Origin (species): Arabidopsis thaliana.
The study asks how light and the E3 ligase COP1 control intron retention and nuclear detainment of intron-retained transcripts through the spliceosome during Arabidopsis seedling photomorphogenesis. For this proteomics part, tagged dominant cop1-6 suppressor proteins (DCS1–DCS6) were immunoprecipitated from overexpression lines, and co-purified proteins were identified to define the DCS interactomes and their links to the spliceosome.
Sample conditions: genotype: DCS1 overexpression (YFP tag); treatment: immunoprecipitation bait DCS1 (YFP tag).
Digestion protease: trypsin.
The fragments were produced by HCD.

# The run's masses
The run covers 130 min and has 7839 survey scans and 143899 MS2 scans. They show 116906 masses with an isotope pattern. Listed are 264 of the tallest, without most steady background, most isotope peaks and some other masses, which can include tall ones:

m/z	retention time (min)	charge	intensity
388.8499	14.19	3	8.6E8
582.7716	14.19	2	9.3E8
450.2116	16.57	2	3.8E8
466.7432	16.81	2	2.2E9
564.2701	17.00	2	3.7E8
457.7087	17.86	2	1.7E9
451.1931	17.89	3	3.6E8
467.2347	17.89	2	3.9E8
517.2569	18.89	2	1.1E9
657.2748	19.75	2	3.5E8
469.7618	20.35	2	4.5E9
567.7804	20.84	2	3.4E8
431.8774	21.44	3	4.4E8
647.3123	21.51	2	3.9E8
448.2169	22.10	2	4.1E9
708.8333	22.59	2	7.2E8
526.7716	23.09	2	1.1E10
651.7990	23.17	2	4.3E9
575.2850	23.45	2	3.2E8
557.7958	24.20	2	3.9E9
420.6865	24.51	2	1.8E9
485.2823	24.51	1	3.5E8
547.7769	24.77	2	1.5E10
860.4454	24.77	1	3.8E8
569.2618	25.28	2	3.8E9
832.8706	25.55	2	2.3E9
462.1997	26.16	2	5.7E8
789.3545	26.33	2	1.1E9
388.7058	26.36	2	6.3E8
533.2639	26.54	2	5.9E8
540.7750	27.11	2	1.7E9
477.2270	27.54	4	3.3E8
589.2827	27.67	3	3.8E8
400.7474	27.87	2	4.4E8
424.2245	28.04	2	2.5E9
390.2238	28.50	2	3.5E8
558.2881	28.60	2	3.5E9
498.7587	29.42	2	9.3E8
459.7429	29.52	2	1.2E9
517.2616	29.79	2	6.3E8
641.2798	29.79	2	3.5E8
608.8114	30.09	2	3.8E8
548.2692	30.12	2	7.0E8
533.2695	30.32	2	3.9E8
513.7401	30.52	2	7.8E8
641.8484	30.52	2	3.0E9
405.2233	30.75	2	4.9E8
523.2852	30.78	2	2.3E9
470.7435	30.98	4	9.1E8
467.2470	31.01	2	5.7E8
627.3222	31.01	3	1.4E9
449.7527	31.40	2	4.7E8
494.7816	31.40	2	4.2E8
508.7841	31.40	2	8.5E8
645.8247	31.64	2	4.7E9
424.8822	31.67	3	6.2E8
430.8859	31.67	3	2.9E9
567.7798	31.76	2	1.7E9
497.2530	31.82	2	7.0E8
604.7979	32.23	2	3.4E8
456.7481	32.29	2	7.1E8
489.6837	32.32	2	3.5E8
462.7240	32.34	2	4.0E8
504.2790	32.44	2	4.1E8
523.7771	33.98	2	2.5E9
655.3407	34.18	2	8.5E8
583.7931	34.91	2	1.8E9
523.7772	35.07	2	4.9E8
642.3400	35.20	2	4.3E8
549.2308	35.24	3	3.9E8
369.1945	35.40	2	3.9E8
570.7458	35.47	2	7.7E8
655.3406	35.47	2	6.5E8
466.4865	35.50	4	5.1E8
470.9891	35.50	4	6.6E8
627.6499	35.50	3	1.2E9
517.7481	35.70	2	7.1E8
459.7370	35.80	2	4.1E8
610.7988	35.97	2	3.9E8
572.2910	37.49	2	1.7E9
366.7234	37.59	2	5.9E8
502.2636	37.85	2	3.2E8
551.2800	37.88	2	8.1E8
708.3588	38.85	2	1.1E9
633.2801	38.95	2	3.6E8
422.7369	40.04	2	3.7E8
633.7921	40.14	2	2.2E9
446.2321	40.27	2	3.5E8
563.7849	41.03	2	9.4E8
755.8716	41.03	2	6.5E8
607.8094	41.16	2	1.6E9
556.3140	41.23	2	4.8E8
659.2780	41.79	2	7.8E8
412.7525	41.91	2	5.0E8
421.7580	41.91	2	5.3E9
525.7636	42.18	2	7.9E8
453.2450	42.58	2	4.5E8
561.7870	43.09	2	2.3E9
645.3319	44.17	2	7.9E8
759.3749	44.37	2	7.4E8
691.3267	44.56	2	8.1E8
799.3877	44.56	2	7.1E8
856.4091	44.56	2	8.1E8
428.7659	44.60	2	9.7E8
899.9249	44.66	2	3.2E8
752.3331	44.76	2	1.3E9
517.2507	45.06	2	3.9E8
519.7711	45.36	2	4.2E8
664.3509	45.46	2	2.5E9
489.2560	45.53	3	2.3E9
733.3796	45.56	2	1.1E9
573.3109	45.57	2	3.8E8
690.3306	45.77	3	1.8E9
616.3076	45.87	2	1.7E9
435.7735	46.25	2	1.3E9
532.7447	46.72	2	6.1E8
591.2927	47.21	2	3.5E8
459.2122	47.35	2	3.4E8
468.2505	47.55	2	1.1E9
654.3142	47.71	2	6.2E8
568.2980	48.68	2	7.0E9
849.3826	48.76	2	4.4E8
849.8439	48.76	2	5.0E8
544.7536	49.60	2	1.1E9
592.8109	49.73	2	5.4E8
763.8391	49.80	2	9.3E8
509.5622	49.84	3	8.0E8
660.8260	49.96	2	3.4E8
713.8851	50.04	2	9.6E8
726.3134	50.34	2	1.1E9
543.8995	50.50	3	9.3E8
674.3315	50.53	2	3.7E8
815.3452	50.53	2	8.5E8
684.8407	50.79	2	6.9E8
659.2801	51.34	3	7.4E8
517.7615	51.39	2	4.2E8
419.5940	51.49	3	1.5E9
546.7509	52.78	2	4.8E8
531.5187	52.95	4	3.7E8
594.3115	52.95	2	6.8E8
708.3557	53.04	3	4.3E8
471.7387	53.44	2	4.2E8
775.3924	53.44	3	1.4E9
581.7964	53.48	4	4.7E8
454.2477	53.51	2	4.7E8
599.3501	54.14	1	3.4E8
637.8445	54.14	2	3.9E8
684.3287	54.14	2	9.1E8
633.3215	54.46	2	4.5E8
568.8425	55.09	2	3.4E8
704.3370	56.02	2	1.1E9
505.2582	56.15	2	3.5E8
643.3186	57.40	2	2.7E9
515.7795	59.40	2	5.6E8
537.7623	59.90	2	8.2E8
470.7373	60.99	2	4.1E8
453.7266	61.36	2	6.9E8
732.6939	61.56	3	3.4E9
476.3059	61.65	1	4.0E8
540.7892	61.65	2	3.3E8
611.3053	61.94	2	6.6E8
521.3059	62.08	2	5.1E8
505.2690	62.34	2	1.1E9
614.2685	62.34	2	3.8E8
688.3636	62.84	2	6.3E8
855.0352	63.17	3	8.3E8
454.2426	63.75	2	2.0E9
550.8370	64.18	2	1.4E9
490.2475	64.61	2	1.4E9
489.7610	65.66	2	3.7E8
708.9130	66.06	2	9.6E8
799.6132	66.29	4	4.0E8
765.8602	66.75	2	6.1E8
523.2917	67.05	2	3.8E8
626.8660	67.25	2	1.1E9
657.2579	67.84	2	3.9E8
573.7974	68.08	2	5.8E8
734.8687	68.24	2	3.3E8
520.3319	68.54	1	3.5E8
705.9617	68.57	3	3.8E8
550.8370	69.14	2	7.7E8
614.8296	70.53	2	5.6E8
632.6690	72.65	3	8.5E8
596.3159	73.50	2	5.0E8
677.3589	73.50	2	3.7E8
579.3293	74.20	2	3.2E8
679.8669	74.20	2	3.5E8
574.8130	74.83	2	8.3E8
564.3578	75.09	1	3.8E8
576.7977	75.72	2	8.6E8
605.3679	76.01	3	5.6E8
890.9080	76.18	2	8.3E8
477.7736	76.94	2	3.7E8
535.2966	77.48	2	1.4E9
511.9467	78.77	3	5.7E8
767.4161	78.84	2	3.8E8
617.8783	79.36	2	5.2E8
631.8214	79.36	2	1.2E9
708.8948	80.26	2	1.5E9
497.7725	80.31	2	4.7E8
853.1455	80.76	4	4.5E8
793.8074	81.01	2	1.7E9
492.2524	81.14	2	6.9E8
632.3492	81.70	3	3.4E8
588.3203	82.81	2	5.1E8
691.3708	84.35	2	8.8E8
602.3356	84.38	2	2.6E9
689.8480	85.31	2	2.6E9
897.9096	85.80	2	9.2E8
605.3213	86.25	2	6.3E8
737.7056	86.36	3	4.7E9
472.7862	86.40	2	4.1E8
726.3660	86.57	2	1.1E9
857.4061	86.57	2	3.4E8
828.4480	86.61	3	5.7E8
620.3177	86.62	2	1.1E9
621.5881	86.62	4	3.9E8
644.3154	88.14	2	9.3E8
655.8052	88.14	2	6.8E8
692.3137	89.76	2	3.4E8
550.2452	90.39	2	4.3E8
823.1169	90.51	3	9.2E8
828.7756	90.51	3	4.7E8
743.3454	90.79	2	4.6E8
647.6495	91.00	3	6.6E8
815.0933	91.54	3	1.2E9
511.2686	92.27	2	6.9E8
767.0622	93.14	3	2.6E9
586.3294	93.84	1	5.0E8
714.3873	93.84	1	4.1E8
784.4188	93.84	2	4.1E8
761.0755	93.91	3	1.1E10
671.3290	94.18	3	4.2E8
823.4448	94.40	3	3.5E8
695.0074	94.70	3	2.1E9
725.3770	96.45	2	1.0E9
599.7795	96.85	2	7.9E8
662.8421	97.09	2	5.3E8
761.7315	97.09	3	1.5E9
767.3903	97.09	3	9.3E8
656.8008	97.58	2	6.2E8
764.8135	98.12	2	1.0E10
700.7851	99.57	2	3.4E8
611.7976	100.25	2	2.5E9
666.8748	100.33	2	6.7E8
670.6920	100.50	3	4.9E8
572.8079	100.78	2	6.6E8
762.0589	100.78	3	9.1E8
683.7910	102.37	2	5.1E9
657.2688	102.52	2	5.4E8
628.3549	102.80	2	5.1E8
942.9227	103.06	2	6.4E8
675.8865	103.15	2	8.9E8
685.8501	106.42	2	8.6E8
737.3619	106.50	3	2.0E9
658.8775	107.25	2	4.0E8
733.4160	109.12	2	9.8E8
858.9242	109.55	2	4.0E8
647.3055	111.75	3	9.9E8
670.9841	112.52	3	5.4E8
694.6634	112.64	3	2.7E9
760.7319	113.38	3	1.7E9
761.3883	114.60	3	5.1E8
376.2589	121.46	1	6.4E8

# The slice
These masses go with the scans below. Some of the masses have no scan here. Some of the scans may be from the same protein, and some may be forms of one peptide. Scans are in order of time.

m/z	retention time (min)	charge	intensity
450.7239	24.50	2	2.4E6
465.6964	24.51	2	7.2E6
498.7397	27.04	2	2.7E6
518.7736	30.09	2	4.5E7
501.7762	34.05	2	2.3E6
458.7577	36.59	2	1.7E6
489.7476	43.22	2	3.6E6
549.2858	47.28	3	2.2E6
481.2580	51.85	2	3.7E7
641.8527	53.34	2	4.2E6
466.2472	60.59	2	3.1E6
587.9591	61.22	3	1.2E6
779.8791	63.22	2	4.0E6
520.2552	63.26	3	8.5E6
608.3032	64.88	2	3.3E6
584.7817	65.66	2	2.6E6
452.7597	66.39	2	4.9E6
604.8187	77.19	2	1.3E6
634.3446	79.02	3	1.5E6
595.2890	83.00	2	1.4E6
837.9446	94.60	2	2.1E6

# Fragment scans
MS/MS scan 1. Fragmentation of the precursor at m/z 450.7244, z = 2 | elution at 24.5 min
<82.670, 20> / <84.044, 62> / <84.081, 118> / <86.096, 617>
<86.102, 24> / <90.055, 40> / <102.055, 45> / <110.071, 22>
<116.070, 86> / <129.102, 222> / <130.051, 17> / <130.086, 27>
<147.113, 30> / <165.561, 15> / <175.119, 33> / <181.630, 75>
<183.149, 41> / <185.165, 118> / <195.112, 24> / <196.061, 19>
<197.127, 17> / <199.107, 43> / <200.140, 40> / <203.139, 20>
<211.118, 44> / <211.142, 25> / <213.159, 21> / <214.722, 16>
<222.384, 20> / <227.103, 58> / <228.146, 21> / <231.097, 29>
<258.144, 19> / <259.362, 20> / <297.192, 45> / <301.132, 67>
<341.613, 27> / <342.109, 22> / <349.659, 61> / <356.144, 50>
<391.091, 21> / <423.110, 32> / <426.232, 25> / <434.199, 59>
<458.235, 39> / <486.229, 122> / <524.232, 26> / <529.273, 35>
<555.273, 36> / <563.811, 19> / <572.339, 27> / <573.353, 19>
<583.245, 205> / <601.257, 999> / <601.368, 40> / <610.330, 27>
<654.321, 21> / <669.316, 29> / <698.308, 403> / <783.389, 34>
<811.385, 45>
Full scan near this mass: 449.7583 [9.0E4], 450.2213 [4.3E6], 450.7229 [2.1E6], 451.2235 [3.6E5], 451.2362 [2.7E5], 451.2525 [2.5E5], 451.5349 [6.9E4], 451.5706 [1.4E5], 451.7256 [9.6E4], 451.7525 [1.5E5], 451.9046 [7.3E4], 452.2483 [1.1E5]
Interpreted peaks: y1 +A = 90.06, y2 +L = 203.14, b2 +AR = 228.15, b4 +EE = 486.23, b5 +D = 601.26, b5 2+ = 301.13, b6 +P = 698.31, b6 2+ = 349.66, b2-NH3 = 211.12, b5-H2O = 583.25, a4 = 458.24, internal-PL-CO = 183.15, internal-PL = 211.14, imm E-H2O = 84.04, imm L/I = 86.10, imm E = 102.06
Hits:
1. AREEDPLA (95%)
Source protein: hypothetical protein (At1g67785, A0A178W854)

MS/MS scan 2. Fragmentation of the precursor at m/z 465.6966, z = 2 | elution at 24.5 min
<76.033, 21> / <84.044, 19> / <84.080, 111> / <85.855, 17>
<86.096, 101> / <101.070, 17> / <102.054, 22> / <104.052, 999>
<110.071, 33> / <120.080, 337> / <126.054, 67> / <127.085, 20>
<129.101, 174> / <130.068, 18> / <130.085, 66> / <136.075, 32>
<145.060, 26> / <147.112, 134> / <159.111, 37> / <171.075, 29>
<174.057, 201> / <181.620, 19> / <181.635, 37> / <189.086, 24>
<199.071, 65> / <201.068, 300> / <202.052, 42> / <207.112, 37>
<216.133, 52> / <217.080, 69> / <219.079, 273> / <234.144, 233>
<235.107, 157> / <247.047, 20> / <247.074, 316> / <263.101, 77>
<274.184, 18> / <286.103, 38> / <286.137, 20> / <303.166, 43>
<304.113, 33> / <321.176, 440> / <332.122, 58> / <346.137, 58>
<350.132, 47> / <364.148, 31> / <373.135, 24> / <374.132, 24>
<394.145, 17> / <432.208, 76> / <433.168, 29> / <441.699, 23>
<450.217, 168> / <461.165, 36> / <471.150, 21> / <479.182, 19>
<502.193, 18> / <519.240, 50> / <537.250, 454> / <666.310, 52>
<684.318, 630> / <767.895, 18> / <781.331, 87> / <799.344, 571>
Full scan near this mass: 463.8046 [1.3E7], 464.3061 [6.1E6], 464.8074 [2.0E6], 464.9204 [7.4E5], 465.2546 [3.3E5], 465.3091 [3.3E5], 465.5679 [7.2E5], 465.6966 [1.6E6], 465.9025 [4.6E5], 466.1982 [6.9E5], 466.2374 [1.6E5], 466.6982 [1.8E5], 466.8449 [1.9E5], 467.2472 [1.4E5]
Interpreted peaks: y1 +K = 147.11, y2 +S = 234.14, y3 +S = 321.18, y4 +E = 450.22, y5 +S = 537.25, y6 +F = 684.32, y7 +D = 799.34, b2 +MD = 247.07, b3 +F = 394.15, y1-H2O = 129.10, y1-NH3 = 130.09, y2-H2O = 216.13, y3-H2O = 303.17, y4-H2O = 432.21, y5-H2O = 519.24, y6-H2O = 666.31, y7-H2O = 781.33, a2 = 219.08, internal-SE-CO = 189.09, internal-SE-H2O = 199.07, internal-FS-CO = 207.11, internal-SE = 217.08, internal-FS = 235.11, internal-DF = 263.10, internal-SES-H2O = 286.10, internal-SES = 304.11, internal-DFS-H2O = 332.12, internal-FSE-H2O = 346.14, internal-DFS = 350.13, internal-FSE = 364.15, imm E-H2O = 84.04, imm K-NH3 = 84.08, imm E = 102.05, imm M = 104.05, imm F = 120.08
Hits:
1. MDFSESSK (99%)
Source protein: hypothetical protein (AXX17_At3g48390, A0A384LEC5)

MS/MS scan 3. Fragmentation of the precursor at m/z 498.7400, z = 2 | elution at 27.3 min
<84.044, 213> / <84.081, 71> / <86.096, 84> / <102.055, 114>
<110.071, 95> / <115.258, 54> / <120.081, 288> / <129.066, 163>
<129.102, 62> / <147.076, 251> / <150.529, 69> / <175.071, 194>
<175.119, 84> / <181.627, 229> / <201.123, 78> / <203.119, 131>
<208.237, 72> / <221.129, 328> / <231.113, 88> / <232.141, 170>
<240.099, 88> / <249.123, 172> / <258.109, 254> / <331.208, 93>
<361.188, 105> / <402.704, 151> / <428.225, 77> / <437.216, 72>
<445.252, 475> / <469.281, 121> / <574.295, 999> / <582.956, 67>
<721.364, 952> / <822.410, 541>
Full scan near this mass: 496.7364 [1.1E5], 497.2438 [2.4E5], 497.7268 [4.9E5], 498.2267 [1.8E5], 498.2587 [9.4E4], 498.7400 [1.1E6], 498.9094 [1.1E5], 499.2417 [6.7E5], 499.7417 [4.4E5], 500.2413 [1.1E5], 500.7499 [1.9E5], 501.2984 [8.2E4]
Interpreted peaks: y1 +R = 175.12, y2 +G = 232.14, y3 +V = 331.21, y4 +N = 445.25, y5 +E = 574.30, y6 +F = 721.36, y6 2+ = 361.19, y7 +T = 822.41, b2 +SS = 175.07, y4-NH3 = 428.23, y7-H2O 2+ = 402.70, b3-H2O = 258.11, a2 = 147.08, internal-TF-CO = 221.13, internal-TF-H2O = 231.11, internal-TF = 249.12, imm E-H2O = 84.04, imm E = 102.06, imm F = 120.08
Hits:
1. SSTFENVGR (99%)
Source protein: Ras-related protein RABA5c (RABA5C, P28187)

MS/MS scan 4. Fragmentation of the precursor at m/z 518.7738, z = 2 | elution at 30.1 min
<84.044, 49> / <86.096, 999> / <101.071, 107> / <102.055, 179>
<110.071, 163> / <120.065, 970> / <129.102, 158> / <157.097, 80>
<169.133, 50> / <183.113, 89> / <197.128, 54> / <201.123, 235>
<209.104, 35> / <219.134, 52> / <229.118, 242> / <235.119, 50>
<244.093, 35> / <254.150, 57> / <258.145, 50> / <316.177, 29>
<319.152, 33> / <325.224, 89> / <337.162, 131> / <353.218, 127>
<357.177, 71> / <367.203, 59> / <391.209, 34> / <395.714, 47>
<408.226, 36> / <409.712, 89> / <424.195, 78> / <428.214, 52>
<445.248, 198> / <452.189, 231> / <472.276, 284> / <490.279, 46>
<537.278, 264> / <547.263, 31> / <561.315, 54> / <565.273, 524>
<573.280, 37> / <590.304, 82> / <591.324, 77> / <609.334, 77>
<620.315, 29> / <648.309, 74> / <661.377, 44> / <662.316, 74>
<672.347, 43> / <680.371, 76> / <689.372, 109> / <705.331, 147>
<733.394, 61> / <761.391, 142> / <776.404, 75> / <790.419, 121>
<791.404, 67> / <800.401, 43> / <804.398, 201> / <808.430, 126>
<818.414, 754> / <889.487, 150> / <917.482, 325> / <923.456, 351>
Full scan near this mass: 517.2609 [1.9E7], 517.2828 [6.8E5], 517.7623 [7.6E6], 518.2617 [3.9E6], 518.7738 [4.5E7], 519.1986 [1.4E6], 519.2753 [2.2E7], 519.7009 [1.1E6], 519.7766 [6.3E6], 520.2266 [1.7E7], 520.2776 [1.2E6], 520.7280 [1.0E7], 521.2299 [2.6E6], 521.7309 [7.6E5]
Interpreted peaks: y1 +T = 120.07, y2 +V = 219.13, y5 +PVG = 472.28, y6 +H = 609.33, y7 +A = 680.37, y8 +Q = 808.43, y9 +D = 923.46, b2 +ID = 229.12, b3 +Q = 357.18, b4 +A = 428.21, b5 +H = 565.27, b7 +PV = 761.39, b8 +G = 818.41, b8 2+ = 409.71, b9 +V = 917.48, y1-H2O = 102.06, y3-H2O = 258.15, y6-H2O = 591.32, y8-H2O = 790.42, y8-NH3 = 791.40, y8-H2O 2+ = 395.71, b5-H2O = 547.26, b8-H2O = 800.40, a2 = 201.12, a5 = 537.28, a7 = 733.39, a9 = 889.49, internal-VG-CO = 129.10, internal-VG = 157.10, internal-PV-CO = 169.13, internal-PV = 197.13, internal-AH = 209.10, internal-HP = 235.12, internal-DQ = 244.09, internal-PVG = 254.15, internal-QAH = 337.16, internal-PVGV = 353.22, internal-HPVG = 391.21, internal-DQAH = 452.19, imm Q-NH3 = 84.04, imm L/I = 86.10, imm Q = 101.07, imm H = 110.07
Hits:
1. IDQAHPVGVT (99%)
Source protein: Protein transport protein SEC13 homolog B (SEC13B, O64740) (or a close relative)

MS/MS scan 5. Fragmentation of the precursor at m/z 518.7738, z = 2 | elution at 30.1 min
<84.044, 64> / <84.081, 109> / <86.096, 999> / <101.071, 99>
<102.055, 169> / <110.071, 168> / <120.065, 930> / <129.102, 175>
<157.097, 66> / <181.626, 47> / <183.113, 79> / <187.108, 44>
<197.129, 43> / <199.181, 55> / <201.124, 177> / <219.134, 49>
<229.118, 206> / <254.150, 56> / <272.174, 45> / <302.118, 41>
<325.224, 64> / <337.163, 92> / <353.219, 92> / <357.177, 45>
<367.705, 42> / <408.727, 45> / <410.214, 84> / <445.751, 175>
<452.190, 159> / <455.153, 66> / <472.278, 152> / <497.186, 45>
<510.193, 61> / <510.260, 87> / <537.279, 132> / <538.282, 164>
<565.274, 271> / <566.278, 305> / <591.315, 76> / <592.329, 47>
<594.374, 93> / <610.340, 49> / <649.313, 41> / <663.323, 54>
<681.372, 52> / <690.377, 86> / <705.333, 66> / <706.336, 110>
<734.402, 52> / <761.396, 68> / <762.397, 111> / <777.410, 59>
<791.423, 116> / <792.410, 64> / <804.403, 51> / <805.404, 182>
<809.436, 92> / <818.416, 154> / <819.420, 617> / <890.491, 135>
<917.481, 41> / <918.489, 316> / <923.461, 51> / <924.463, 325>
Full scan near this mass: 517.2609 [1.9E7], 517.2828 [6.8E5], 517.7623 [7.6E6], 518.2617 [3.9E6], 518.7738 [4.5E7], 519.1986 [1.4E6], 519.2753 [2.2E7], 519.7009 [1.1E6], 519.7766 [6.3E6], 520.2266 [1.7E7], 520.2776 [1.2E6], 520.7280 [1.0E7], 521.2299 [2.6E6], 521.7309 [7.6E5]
The same precursor as scan 4 and at about the same time. Recurring here: scan 4's b5, b7, b8, b9, y1, y2, y5 and y9.
Interpreted peaks: y1 +T = 120.07, y2 +V = 219.13, y5 +PVG = 472.28, y9 = 923.46, b2 +ID = 229.12, b3 +Q = 357.18, b5 +AH = 565.27, b7 +PV = 761.40, b8 +G = 818.42, b9 +V = 917.48, y1-H2O = 102.06, a2 = 201.12, a5 = 537.28, p-NH3 2+ = 510.26, internal-VG-CO = 129.10, internal-VG = 157.10, internal-PV = 197.13, internal-PVG = 254.15, internal-QAH = 337.16, internal-PVGV = 353.22, internal-DQAH = 452.19, imm Q-NH3 = 84.04, imm L/I = 86.10, imm Q = 101.07, imm H = 110.07
Hits:
1. IDQAHPVGVT (99%)
Source protein: Protein transport protein SEC13 homolog B (SEC13B, O64740) (or a close relative)

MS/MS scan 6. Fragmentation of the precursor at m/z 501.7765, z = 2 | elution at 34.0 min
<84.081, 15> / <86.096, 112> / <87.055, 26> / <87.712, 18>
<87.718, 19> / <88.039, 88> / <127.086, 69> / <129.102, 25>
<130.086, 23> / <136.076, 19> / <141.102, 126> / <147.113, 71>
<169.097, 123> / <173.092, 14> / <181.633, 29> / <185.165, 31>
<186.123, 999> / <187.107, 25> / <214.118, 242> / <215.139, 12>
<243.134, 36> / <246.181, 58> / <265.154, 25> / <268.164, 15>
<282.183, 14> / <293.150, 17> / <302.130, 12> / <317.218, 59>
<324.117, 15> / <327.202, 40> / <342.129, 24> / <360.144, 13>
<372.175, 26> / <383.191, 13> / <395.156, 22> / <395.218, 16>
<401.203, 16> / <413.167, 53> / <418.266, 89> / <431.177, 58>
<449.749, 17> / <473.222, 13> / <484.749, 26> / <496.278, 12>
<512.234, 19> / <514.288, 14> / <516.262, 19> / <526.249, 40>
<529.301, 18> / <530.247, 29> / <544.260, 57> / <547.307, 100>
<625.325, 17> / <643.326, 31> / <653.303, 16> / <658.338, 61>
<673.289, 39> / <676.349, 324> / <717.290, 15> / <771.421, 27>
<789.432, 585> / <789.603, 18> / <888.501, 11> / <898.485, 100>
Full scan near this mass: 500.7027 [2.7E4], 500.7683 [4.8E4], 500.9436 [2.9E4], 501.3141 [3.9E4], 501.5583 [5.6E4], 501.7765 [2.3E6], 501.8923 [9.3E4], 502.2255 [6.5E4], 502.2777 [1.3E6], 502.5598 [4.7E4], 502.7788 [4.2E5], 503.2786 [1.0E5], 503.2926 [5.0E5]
Interpreted peaks: y1 +K = 147.11, y2 +V = 246.18, y3 +A = 317.22, y4 +T = 418.27, y5 +E = 547.31, y6 +E = 676.35, y7 +I = 789.43, y7 2+ = 395.22, y8 +V = 888.50, b2 +NV = 214.12, b3 +I = 327.20, y1-H2O = 129.10, y1-NH3 = 130.09, y5-H2O = 529.30, y5-H2O 2+ = 265.15, y6-H2O = 658.34, y7-H2O = 771.42, a1 = 87.06, a2 = 186.12, internal-TA = 173.09, internal-IE-CO = 215.14, internal-IE = 243.13, internal-IEE = 372.18, internal-ETAV = 401.20, internal-EETA = 431.18, internal-IEET = 473.22, imm K-NH3 = 84.08, imm L/I = 86.10
Hits:
1. NVIEETAVK (99%)
Source protein: Phototropin-1 (PHOT1, O48963)

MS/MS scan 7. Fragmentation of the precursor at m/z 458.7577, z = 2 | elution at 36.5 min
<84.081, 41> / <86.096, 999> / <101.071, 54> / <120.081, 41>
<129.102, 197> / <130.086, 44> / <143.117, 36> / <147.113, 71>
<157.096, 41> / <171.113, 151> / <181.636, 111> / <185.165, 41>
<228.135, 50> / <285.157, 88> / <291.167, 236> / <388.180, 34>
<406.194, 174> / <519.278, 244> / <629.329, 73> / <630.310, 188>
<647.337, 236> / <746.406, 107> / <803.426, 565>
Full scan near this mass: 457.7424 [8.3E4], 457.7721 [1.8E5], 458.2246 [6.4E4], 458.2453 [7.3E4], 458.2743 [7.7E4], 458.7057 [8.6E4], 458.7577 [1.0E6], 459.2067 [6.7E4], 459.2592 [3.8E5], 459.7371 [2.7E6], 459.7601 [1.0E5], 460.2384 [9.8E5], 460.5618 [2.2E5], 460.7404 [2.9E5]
Interpreted peaks: y1 +K = 147.11, y3 +GS = 291.17, y4 +D = 406.19, y5 +L = 519.28, y6 +Q = 647.34, y7 +V = 746.41, y8 +G = 803.43, b2 +IG = 171.11, y1-H2O = 129.10, y1-NH3 = 130.09, y4-H2O = 388.18, y6-H2O = 629.33, y6-NH3 = 630.31, a2 = 143.12, internal-GV = 157.10, internal-VQ = 228.14, internal-GVQ = 285.16, imm K-NH3 = 84.08, imm L/I = 86.10, imm Q = 101.07
Hits:
1. IGVQLDGSK (99%)
Source protein: Phototropin-1 (PHOT1, O48963)

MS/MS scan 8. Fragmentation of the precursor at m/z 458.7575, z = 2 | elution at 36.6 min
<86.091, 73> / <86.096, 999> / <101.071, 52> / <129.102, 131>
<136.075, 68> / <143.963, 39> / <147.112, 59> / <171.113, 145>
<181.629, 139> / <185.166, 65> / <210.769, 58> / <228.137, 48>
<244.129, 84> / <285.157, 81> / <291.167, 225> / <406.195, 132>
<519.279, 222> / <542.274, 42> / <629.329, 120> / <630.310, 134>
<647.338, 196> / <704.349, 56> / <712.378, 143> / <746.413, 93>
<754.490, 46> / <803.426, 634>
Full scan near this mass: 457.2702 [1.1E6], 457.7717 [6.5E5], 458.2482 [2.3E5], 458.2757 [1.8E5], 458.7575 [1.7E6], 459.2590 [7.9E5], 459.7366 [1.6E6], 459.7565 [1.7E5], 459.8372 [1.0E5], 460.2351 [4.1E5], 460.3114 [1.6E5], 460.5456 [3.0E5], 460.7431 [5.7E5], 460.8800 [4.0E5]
The same precursor as scan 7 and at about the same time. Shared peaks include scan 7's b2, y1, y3, y4, y5, y6, y7 and y8.
Interpreted peaks: y1 +K = 147.11, y3 +GS = 291.17, y4 +D = 406.20, y5 +L = 519.28, y6 +Q = 647.34, y7 +V = 746.41, y8 +G = 803.43, b2 +IG = 171.11, y1-H2O = 129.10, y6-H2O = 629.33, y6-NH3 = 630.31, internal-VQ = 228.14, internal-GVQ = 285.16, imm L/I = 86.10, imm Q = 101.07
Hits:
1. IGVQLDGSK (99%)
Source protein: Phototropin-1 (PHOT1, O48963)

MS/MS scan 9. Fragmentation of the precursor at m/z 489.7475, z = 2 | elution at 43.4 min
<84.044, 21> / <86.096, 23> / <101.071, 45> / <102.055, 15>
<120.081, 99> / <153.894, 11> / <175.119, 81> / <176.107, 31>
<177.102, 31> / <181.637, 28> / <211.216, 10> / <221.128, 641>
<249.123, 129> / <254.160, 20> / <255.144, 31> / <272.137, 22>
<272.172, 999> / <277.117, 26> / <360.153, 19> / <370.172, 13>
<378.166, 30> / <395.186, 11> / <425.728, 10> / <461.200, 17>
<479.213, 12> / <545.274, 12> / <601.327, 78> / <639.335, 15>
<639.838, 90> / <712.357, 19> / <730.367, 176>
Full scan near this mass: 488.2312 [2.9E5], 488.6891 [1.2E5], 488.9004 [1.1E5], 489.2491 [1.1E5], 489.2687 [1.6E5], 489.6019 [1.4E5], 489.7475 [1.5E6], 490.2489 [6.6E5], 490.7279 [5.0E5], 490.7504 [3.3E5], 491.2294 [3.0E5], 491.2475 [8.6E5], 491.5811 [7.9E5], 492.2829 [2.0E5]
Interpreted peaks: y1 +R = 175.12, y2 +P = 272.17, y5 +TID = 601.33, y6 +E = 730.37, b2 +TF = 249.12, b3 +E = 378.17, b4 +T = 479.21, y2-H2O = 254.16, y2-NH3 = 255.14, y3-NH3 = 370.17, y6-H2O = 712.36, b3-H2O = 360.15, b4-H2O = 461.20, a2 = 221.13, internal-FE = 277.12, imm E-H2O = 84.04, imm L/I = 86.10, imm E = 102.06, imm F = 120.08
Hits:
1. TFETIDPR (99%)
Source protein: Aldehyde dehydrogenase family 2 member C4 (ALDH2C4, Q56YU0)

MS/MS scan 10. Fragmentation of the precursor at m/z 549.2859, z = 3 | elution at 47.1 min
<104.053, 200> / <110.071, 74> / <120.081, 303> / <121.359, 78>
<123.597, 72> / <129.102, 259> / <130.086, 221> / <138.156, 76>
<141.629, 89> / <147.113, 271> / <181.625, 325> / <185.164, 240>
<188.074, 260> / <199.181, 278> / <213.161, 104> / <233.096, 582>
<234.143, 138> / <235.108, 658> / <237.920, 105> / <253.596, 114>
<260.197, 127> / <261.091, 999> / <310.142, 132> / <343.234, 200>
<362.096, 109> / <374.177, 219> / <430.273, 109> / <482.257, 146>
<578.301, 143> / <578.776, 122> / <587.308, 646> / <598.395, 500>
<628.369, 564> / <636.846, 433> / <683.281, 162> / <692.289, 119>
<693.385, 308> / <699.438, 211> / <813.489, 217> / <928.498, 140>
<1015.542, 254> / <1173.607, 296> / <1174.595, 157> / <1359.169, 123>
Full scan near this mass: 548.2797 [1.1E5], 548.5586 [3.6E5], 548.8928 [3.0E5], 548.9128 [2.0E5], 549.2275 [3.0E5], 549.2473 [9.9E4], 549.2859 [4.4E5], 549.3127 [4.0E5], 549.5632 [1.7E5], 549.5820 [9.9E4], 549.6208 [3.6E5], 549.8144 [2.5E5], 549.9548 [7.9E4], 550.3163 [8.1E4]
Interpreted peaks: y1 +K = 147.11, y3 +PV = 343.23, y4 +S = 430.27, y6 +PT = 628.37, y8 +GK = 813.49, y9 +D = 928.50, y10 +S = 1015.54, y12 +GT = 1173.61, y12 2+ = 587.31, y13 2+ +V = 636.85, y14 2+ +L = 693.39, b2 +ME = 261.09, b3 +L = 374.18, y1-H2O = 129.10, y1-NH3 = 130.09, y12-H2O 2+ = 578.30, a2 = 233.10, internal-LV-CO = 185.16, internal-LV = 213.16, imm M = 104.05
Hits:
1. MELVGTSDGKPTSPVK (99%)
Source protein: Peptidyl-prolyl cis-trans isomerase CYP63 (CYP63, Q9LY75)

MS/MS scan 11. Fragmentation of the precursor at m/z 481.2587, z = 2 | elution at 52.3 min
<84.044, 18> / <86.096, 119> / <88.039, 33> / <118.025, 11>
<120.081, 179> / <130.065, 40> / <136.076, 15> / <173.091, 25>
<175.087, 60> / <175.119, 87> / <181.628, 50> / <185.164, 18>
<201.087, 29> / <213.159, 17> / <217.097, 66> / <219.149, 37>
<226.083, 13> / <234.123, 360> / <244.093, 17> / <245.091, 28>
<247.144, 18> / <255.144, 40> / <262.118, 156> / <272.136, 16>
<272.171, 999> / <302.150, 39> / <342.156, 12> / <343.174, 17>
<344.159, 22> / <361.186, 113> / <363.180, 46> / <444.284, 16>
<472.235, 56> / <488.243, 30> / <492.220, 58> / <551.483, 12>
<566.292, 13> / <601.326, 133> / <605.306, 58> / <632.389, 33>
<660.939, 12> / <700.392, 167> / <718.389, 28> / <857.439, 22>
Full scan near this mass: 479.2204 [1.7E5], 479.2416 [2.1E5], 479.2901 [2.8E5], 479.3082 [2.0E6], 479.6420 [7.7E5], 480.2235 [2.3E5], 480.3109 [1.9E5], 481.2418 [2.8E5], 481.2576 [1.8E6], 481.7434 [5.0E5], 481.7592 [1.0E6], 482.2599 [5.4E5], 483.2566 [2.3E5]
Interpreted peaks: y1 +R = 175.12, y2 +P = 272.17, y4 +TD = 488.24, y5 +I = 601.33, y6 +V = 700.39, b2 +NF = 262.12, b3 +V = 361.19, y2-NH3 = 255.14, b2-NH3 = 245.09, b3-H2O = 343.17, b3-NH3 = 344.16, a2 = 234.12, internal-VI-CO = 185.16, internal-VI = 213.16, internal-FV-CO = 219.15, internal-FV = 247.14, imm L/I = 86.10, imm D = 88.04, imm F = 120.08
Hits:
1. NFVITDPR (99%)
Source protein: Phototropin-1 (PHOT1, O48963)

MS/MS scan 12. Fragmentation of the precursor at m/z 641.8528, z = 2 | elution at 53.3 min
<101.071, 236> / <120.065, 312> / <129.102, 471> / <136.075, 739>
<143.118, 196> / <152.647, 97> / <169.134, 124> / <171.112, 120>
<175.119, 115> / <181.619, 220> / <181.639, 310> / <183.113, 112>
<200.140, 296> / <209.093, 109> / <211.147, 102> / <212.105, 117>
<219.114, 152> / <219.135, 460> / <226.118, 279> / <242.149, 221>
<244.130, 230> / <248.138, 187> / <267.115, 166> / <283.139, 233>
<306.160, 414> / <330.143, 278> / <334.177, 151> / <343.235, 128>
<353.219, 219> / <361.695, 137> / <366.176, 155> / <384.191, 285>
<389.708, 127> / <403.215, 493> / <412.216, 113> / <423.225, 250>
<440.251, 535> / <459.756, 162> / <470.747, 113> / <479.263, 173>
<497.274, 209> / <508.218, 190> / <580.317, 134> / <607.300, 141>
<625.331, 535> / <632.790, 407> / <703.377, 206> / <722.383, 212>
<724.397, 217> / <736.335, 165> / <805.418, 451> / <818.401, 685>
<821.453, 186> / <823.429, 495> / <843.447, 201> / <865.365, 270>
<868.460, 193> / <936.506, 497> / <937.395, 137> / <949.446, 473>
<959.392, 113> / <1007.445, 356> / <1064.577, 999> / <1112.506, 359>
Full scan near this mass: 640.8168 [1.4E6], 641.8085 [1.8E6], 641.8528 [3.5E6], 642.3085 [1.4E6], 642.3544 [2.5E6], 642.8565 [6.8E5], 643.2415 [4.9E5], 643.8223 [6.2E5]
Interpreted peaks: y1 +T = 120.07, y2 +V = 219.14, y8 = 843.45, b2 +DK = 244.13, b4 +PV = 440.25, b7 +PNA = 722.38, b7 2+ = 361.70, b8 +T = 823.43, b8 2+ = 412.22, b9 +L = 936.51, b10 +Q = 1064.58, b2-H2O = 226.12, b4-NH3 = 423.23, b8-H2O = 805.42, b8-H2O 2+ = 403.22, b9-H2O 2+ = 459.76, internal-PNA = 283.14, internal-PNAT = 384.19, internal-PVPNA = 479.26, internal-PNATL = 497.27, internal-PNATLQ = 625.33, imm Q = 101.07
Hits:
1. DKPVPNATLQVT (98%)
Source protein: AP-2 complex subunit mu (AP2M, O23140)

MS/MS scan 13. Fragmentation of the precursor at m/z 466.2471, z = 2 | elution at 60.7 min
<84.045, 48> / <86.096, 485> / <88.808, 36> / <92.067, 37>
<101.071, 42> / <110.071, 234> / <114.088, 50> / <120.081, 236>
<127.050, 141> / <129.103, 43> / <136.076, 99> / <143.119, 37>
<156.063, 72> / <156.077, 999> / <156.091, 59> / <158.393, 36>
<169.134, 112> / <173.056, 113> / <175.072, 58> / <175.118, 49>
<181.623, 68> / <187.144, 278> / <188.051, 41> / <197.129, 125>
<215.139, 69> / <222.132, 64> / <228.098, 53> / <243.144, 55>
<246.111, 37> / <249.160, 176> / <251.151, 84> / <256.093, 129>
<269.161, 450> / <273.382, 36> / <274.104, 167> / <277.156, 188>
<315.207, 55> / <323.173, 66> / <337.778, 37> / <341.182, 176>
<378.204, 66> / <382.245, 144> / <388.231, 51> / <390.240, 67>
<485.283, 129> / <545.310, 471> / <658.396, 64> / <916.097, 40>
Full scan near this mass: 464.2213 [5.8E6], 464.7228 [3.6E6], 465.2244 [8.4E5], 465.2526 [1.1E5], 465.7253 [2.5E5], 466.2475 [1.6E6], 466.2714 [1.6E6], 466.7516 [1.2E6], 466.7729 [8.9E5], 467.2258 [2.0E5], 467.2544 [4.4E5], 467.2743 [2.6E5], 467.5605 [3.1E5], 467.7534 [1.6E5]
Interpreted peaks: y1 +H = 156.08, y2 +I = 269.16, y3 +I = 382.25, y4 +Y = 545.31, y5 +I = 658.40, b2 +GD = 173.06, b3 +T = 274.10, y2-H2O = 251.15, b3-H2O = 256.09, a3 = 246.11, internal-TI-CO = 187.14, internal-TI-H2O = 197.13, internal-TI = 215.14, internal-IY-CO = 249.16, internal-IY = 277.16, internal-TIY = 378.20, internal-IYI = 390.24, imm L/I = 86.10, imm H = 110.07, imm Y = 136.08
Hits:
1. GDTIYIIH (99%)
Source protein: hypothetical protein (AXX17_At3g48390, A0A384LEC5)

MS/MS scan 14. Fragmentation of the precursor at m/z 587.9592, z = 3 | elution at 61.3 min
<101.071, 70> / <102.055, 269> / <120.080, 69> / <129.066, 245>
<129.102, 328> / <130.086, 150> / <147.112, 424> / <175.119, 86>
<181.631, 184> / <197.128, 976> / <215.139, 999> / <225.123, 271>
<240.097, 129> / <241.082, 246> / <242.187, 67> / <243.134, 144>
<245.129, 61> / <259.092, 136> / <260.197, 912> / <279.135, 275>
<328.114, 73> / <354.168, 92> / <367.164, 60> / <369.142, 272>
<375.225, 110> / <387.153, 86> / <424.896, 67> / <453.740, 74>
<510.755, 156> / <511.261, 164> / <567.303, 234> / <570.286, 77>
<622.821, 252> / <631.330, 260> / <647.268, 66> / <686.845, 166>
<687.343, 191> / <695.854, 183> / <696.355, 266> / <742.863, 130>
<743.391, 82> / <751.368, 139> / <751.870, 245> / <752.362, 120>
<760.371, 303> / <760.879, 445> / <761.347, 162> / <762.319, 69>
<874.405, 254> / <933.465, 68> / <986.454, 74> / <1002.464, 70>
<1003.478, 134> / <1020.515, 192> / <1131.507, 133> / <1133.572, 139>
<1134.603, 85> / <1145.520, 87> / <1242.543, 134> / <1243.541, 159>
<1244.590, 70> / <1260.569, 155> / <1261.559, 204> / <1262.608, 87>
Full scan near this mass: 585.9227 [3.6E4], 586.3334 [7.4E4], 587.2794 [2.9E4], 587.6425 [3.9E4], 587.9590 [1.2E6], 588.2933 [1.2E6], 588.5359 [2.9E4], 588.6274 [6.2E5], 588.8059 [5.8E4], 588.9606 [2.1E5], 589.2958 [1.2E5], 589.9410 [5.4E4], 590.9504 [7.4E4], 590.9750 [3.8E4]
Interpreted peaks: y1 +K = 147.11, y2 +L = 260.20, y3 +D = 375.23, y6 +RPD = 743.39, y7 2+ +Y = 453.74, y8 +N = 1020.52, y8 2+ = 510.76, y9 2+ +L = 567.30, y10 2+ +Q = 631.33, y11 2+ +E = 695.85, y12 2+ +E = 760.37, b2 +EI = 243.13, y1-H2O = 129.10, y1-NH3 = 130.09, y2-H2O = 242.19, y5-NH3 = 570.29, y8-NH3 = 1003.48, y10-NH3 2+ = 622.82, y11-H2O 2+ = 686.85, y11-NH3 2+ = 687.34, y12-H2O 2+ = 751.37, y12-NH3 2+ = 751.87, b2-H2O = 225.12, b3-H2O = 354.17, a1 = 102.06, a2 = 215.14, internal-EE-H2O = 241.08, internal-EE = 259.09, internal-PDD = 328.11, internal-EEQ-H2O = 369.14, internal-EEQ = 387.15, imm Q = 101.07, y8 2+ isotope = 511.26, y11 2+ isotope = 696.36, y12 2+ isotope = 760.88
Hits:
1. EIEEQLNYRPDDLK (99%)
Source protein: Bifunctional D-cysteine desulfhydrase/1-aminocyclopropane-1-carboxylate deaminase, mitochondrial (DCD, F4HYF3)

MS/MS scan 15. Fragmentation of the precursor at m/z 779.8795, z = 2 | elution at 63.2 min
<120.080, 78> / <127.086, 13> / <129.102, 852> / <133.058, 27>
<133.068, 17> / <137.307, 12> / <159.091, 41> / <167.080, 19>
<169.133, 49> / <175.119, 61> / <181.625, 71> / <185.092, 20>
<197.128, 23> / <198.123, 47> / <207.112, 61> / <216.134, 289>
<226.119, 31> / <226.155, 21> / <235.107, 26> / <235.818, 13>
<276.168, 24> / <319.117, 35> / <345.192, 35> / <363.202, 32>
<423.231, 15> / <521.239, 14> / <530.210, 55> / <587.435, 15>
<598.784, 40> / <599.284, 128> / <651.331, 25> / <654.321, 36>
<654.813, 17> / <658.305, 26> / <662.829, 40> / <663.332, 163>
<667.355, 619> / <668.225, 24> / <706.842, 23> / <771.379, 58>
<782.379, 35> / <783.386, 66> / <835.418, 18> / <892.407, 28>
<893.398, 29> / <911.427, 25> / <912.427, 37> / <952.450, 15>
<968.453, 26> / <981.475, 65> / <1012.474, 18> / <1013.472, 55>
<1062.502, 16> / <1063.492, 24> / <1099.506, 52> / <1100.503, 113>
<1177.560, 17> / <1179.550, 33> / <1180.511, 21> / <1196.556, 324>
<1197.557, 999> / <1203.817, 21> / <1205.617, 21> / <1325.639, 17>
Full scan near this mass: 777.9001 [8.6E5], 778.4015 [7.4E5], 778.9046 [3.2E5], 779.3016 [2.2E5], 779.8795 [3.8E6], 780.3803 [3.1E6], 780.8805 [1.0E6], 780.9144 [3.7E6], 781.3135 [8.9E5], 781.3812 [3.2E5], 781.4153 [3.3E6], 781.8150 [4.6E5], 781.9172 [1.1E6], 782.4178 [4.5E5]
Interpreted peaks: y1 +R = 175.12, y2 +T = 276.17, y3 +F = 423.23, y5 +PF = 667.36, y6 +D = 782.38, y7 +E = 911.43, y8 +T = 1012.47, y9 +S = 1099.51, y10 +P = 1196.56, y10 2+ = 598.78, y11 2+ +K = 662.83, b2 +FS = 235.11, b3 +K = 363.20, b8 = 892.41, y10-NH3 = 1179.55, y11-NH3 2+ = 654.32, b3-H2O = 345.19, a2 = 207.11, p-NH3 2+ = 771.38, internal-PSTED = 530.21, imm F = 120.08
Hits:
1. FSKPSTEDPFFTR (99%)
Source protein: Chloroplastic import inner membrane translocase subunit HP30-1 (HP30-1, Q9SCK3)

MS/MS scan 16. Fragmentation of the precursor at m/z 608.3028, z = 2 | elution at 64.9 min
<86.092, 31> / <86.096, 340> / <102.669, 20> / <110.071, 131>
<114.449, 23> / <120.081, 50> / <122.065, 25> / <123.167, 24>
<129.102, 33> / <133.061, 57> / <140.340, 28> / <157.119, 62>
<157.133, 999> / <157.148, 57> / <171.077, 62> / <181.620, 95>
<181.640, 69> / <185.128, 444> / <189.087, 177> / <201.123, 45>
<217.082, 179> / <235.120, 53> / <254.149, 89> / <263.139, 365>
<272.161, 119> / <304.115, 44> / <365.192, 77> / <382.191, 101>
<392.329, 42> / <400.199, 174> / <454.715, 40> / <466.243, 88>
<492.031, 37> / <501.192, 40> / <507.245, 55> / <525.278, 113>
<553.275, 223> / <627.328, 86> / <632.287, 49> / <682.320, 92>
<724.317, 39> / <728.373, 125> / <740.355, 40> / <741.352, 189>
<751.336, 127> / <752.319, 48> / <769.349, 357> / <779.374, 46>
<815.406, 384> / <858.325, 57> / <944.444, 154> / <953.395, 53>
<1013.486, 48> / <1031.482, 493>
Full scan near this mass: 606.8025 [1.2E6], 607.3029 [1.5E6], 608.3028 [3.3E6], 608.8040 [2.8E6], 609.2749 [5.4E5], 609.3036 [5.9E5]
Interpreted peaks: y2 +PF = 263.14, y3 +H = 400.20, y5 +NL = 627.33, y6 +T = 728.37, y7 +S = 815.41, y8 +E = 944.44, y9 +S = 1031.48, b2 +AL = 185.13, b3 +S = 272.16, y3-H2O = 382.19, b3-H2O = 254.15, a2 = 157.13, internal-ST-H2O = 171.08, internal-ST = 189.09, internal-LS = 201.12, internal-SE = 217.08, internal-HP = 235.12, internal-SES = 304.12, internal-NLH = 365.19, internal-TNLH = 466.24, imm L/I = 86.10, imm H = 110.07, imm F = 120.08
Hits:
1. ALSESTNLHPF (99%)
Source protein: Phototropin-1 (PHOT1, O48963)

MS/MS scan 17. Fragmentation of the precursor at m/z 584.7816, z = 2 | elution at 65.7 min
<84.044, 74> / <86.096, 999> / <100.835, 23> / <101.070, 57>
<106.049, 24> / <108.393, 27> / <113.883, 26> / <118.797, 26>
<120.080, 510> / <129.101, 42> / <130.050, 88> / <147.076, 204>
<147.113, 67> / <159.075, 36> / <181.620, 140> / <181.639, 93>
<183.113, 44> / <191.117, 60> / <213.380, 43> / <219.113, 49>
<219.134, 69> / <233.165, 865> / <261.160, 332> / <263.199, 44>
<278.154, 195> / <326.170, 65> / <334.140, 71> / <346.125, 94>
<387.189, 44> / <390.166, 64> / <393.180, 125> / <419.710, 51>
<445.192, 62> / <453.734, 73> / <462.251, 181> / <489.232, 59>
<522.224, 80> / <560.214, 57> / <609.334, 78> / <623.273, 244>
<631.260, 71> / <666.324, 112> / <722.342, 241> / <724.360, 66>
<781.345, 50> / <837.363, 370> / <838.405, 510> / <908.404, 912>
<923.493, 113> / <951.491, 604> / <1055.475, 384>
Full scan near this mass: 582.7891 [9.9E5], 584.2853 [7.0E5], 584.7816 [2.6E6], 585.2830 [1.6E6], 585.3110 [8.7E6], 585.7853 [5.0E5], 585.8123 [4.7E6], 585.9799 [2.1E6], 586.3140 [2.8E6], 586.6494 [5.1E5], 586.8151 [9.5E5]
Interpreted peaks: y1 +K = 147.11, y2 +M = 278.15, y3 +D = 393.18, y4 +E = 522.22, y5 +T = 623.27, y6 +V = 722.34, y7 +D = 837.36, y8 +A = 908.40, y9 +F = 1055.48, b2 +IF = 261.16, y1-H2O = 129.10, a2 = 233.17, internal-FA-CO = 191.12, internal-FA = 219.11, internal-FAD = 334.14, internal-TED = 346.13, internal-ADVT = 387.19, internal-DVTE = 445.19, imm E-H2O = 84.04, imm L/I = 86.10, imm F = 120.08
Hits:
1. IFADVTEDMK (99%)
Source protein: Aldehyde dehydrogenase family 2 member C4 (ALDH2C4, Q56YU0)

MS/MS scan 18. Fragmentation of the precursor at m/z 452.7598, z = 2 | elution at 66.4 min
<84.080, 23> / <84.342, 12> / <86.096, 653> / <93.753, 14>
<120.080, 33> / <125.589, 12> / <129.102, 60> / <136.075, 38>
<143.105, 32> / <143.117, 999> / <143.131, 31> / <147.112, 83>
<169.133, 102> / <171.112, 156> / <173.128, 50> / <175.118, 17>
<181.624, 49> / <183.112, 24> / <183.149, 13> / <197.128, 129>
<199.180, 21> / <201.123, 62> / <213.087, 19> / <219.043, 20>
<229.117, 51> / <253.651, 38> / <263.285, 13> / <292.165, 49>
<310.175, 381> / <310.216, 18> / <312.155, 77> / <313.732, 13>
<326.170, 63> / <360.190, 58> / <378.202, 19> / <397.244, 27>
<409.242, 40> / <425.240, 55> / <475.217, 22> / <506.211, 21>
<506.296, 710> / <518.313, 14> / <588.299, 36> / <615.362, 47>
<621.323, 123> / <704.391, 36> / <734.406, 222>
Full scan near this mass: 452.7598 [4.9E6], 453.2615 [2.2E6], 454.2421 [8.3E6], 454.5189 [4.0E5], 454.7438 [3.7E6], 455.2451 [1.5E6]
Interpreted peaks: y1 +K = 147.11, y2 +Y = 310.18, y3 +V = 409.24, y4 +P = 506.30, y4 2+ = 253.65, y5 +D = 621.32, y6 +L = 734.41, b2 +GL = 171.11, y1-H2O = 129.10, y2-H2O = 292.17, a2 = 143.12, internal-PV-CO = 169.13, internal-PV = 197.13, internal-LD-CO = 201.12, internal-DP = 213.09, internal-LD = 229.12, internal-DPV = 312.16, internal-LDP = 326.17, internal-PVY = 360.19, internal-LDPV = 425.24, internal-DPVY = 475.22, imm K-NH3 = 84.08, imm L/I = 86.10, imm Y = 136.08
Hits:
1. GLLDPVYK (99%)
Source protein: Protein transport protein SEC13 homolog B (SEC13B, O64740)

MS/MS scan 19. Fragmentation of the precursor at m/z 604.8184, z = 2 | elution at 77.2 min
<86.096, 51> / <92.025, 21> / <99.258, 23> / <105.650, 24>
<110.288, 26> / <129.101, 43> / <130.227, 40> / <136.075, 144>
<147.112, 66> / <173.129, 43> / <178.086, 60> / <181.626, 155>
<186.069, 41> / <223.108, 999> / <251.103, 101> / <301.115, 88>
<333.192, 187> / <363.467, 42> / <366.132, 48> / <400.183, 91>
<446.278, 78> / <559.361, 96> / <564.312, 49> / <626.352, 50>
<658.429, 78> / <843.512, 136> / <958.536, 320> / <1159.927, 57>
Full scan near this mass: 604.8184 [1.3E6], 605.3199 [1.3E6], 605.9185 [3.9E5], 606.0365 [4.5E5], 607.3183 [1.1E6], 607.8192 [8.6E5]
Interpreted peaks: y1 +K = 147.11, y2 +W = 333.19, y3 +L = 446.28, y4 +I = 559.36, y5 +V = 658.43, y7 +GQ = 843.51, y8 +D = 958.54, b2 +SY = 251.10, b3 +D = 366.13, y1-H2O = 129.10, a2 = 223.11, internal-DGQ = 301.12, internal-DGQV = 400.18, imm L/I = 86.10, imm Y = 136.08
Hits:
1. SYDGQVILWK (99%)
Source protein: Protein transport protein SEC13 homolog B (SEC13B, O64740)

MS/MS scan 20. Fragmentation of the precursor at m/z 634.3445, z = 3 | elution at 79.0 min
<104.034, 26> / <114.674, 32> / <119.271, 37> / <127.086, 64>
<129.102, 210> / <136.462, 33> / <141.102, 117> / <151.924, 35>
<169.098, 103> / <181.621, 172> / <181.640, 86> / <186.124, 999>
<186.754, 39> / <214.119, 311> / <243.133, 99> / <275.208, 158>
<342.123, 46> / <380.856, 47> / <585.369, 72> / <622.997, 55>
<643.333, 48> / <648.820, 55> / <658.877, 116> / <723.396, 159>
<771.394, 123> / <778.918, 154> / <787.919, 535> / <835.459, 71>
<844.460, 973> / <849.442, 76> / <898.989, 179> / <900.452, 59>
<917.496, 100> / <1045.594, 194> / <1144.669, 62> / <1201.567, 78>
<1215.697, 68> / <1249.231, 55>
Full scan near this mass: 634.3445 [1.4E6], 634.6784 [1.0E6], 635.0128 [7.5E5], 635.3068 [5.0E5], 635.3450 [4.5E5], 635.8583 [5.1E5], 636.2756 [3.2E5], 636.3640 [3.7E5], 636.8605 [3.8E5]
Relative to scan 6, the neutral mass is about 898.47 Da heavier. Shared peaks include that scan's b2. Shifted by that mass, divided by the ion's charge: that scan's y1 to 1045.59 (y9 here), y2 to 1144.67 (y10 here), y3 to 1215.70 (y11 here), y7 2+ to 844.46 (y15 2+ here).
Interpreted peaks: y2 +KK = 275.21, y8 = 917.50, y9 +K = 1045.59, y10 +V = 1144.67, y11 +A = 1215.70, y12 2+ +T = 658.88, y13 2+ +E = 723.40, y14 2+ +E = 787.92, y15 2+ +I = 844.46, b2 +NV = 214.12, y1-H2O = 129.10, y14-H2O 2+ = 778.92, y15-H2O 2+ = 835.46, a2 = 186.12, internal-IE = 243.13
Hits:
1. NVIEETAVKEGEDLVKK (99%)
Source protein: Phototropin-1 (PHOT1, O48963)

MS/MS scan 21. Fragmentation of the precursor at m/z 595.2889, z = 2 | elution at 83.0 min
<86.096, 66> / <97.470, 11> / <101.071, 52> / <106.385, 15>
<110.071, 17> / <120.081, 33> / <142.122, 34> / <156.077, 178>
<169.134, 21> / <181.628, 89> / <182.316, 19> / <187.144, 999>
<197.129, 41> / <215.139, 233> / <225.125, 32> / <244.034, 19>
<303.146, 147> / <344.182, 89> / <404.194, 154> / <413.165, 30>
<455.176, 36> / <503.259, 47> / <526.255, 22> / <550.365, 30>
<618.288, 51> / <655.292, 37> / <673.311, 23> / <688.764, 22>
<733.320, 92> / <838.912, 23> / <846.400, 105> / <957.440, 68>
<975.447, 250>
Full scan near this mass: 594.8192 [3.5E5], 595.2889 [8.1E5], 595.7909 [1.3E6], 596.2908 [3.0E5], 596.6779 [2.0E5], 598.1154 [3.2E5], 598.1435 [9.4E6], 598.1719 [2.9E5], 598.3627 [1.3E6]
Interpreted peaks: y1 +H = 156.08, y2 +F = 303.15, y3 +T = 404.19, y4 +V = 503.26, y5 +D = 618.29, y6 +D = 733.32, y7 +L = 846.40, y8 +E = 975.45, b2 +TI = 215.14, b3 +E = 344.18, y8-H2O = 957.44, b2-H2O = 197.13, a2 = 187.14, imm L/I = 86.10, imm H = 110.07, imm F = 120.08
Hits:
1. TIELDDVTFH (99%)
Source protein: AP-2 complex subunit mu (AP2M, O23140)

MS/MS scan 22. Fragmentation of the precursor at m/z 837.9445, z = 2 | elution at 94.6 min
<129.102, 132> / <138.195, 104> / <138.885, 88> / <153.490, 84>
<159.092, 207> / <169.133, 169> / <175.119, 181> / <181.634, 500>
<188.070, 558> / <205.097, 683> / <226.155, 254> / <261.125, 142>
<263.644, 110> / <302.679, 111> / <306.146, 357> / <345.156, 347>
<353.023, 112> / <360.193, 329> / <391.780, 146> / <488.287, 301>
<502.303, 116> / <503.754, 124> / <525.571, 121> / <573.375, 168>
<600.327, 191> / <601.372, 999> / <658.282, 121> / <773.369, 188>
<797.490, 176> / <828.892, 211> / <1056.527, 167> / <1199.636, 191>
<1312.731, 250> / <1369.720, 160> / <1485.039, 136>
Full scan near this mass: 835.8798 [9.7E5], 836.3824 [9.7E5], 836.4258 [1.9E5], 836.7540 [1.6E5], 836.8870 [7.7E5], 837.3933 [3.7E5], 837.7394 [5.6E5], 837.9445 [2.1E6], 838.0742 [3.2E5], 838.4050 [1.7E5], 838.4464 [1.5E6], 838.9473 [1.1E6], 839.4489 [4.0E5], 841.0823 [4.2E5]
Interpreted peaks: y1 +W = 205.10, y2 +T = 306.15, b2 +KP = 226.16, b4 +YV = 488.29, b5 +I = 601.37, b7 +PV = 797.49, b12 = 1199.64, b12 2+ = 600.33, b13 +L = 1312.73, y3-H2O = 345.16, y11-H2O = 1056.53, a5 = 573.38, internal-PY = 261.13, internal-PYV = 360.19, imm W = 159.09
Hits:
1. KPYVIPVGGSNSLGTW (99%)
Source protein: Bifunctional D-cysteine desulfhydrase/1-aminocyclopropane-1-carboxylate deaminase, mitochondrial (DCD, F4HYF3)

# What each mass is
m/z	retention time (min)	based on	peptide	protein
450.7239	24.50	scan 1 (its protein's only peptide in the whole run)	AREEDPLA	hypothetical protein (A0A178W854) (rests on one peptide)
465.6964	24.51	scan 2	MDFSESSK	hypothetical protein (A0A384LEC5)
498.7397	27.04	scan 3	SSTFENVGR	RABA5C
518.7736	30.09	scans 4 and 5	IDQAHPVGVT	SEC13B (or a close relative)
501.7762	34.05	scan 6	NVIEETAVK	PHOT1
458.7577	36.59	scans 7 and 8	IGVQLDGSK	PHOT1
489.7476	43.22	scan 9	TFETIDPR	ALDH2C4
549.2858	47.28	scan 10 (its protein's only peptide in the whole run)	MELVGTSDGKPTSPVK	CYP63 (rests on one peptide)
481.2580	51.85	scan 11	NFVITDPR	PHOT1
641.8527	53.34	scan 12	DKPVPNATLQVT	AP2M
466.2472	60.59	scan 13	GDTIYIIH	hypothetical protein (A0A384LEC5)
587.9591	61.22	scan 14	EIEEQLNYRPDDLK	DCD
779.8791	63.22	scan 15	FSKPSTEDPFFTR	HP30-1
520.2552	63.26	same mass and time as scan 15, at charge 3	FSKPSTEDPFFTR	HP30-1
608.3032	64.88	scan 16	ALSESTNLHPF	PHOT1
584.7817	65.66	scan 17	IFADVTEDMK	ALDH2C4
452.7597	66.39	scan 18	GLLDPVYK	SEC13B
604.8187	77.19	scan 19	SYDGQVILWK	SEC13B
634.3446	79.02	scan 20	NVIEETAVKEGEDLVKK	PHOT1
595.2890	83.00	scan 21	TIELDDVTFH	AP2M
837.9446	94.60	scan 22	KPYVIPVGGSNSLGTW	DCD

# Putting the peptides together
- Scans 2 and 13: 2 peptides of hypothetical protein (AXX17_At3g48390, A0A384LEC5). These scans cover residues 11-18 and 32-39 of its 160 residues.
- Scans 4, 5, 18 and 19: 3 peptides of Protein transport protein SEC13 homolog B (SEC13B, O64740). These scans cover residues 77-86, 145-154 and 171-178 of its 302 residues. 1 of the peptides could also come from a close relative.
- Scans 6, 7, 8, 11, 16 and 20: 5 peptides of Phototropin-1 (PHOT1, O48963). These scans cover residues 348-358, 476-483, 572-580 and 587-603 of its 996 residues.
- Scans 9 and 17: 2 peptides of Aldehyde dehydrogenase family 2 member C4 (ALDH2C4, Q56YU0). These scans cover residues 36-43 and 385-394 of its 501 residues.
- Scans 12 and 21: 2 peptides of AP-2 complex subunit mu (AP2M, O23140). These scans cover residues 152-163 and 245-254 of its 438 residues.
- Scans 14 and 22: 2 peptides of Bifunctional D-cysteine desulfhydrase/1-aminocyclopropane-1-carboxylate deaminase, mitochondrial (DCD, F4HYF3). These scans cover residues 198-213 and 221-234 of its 401 residues.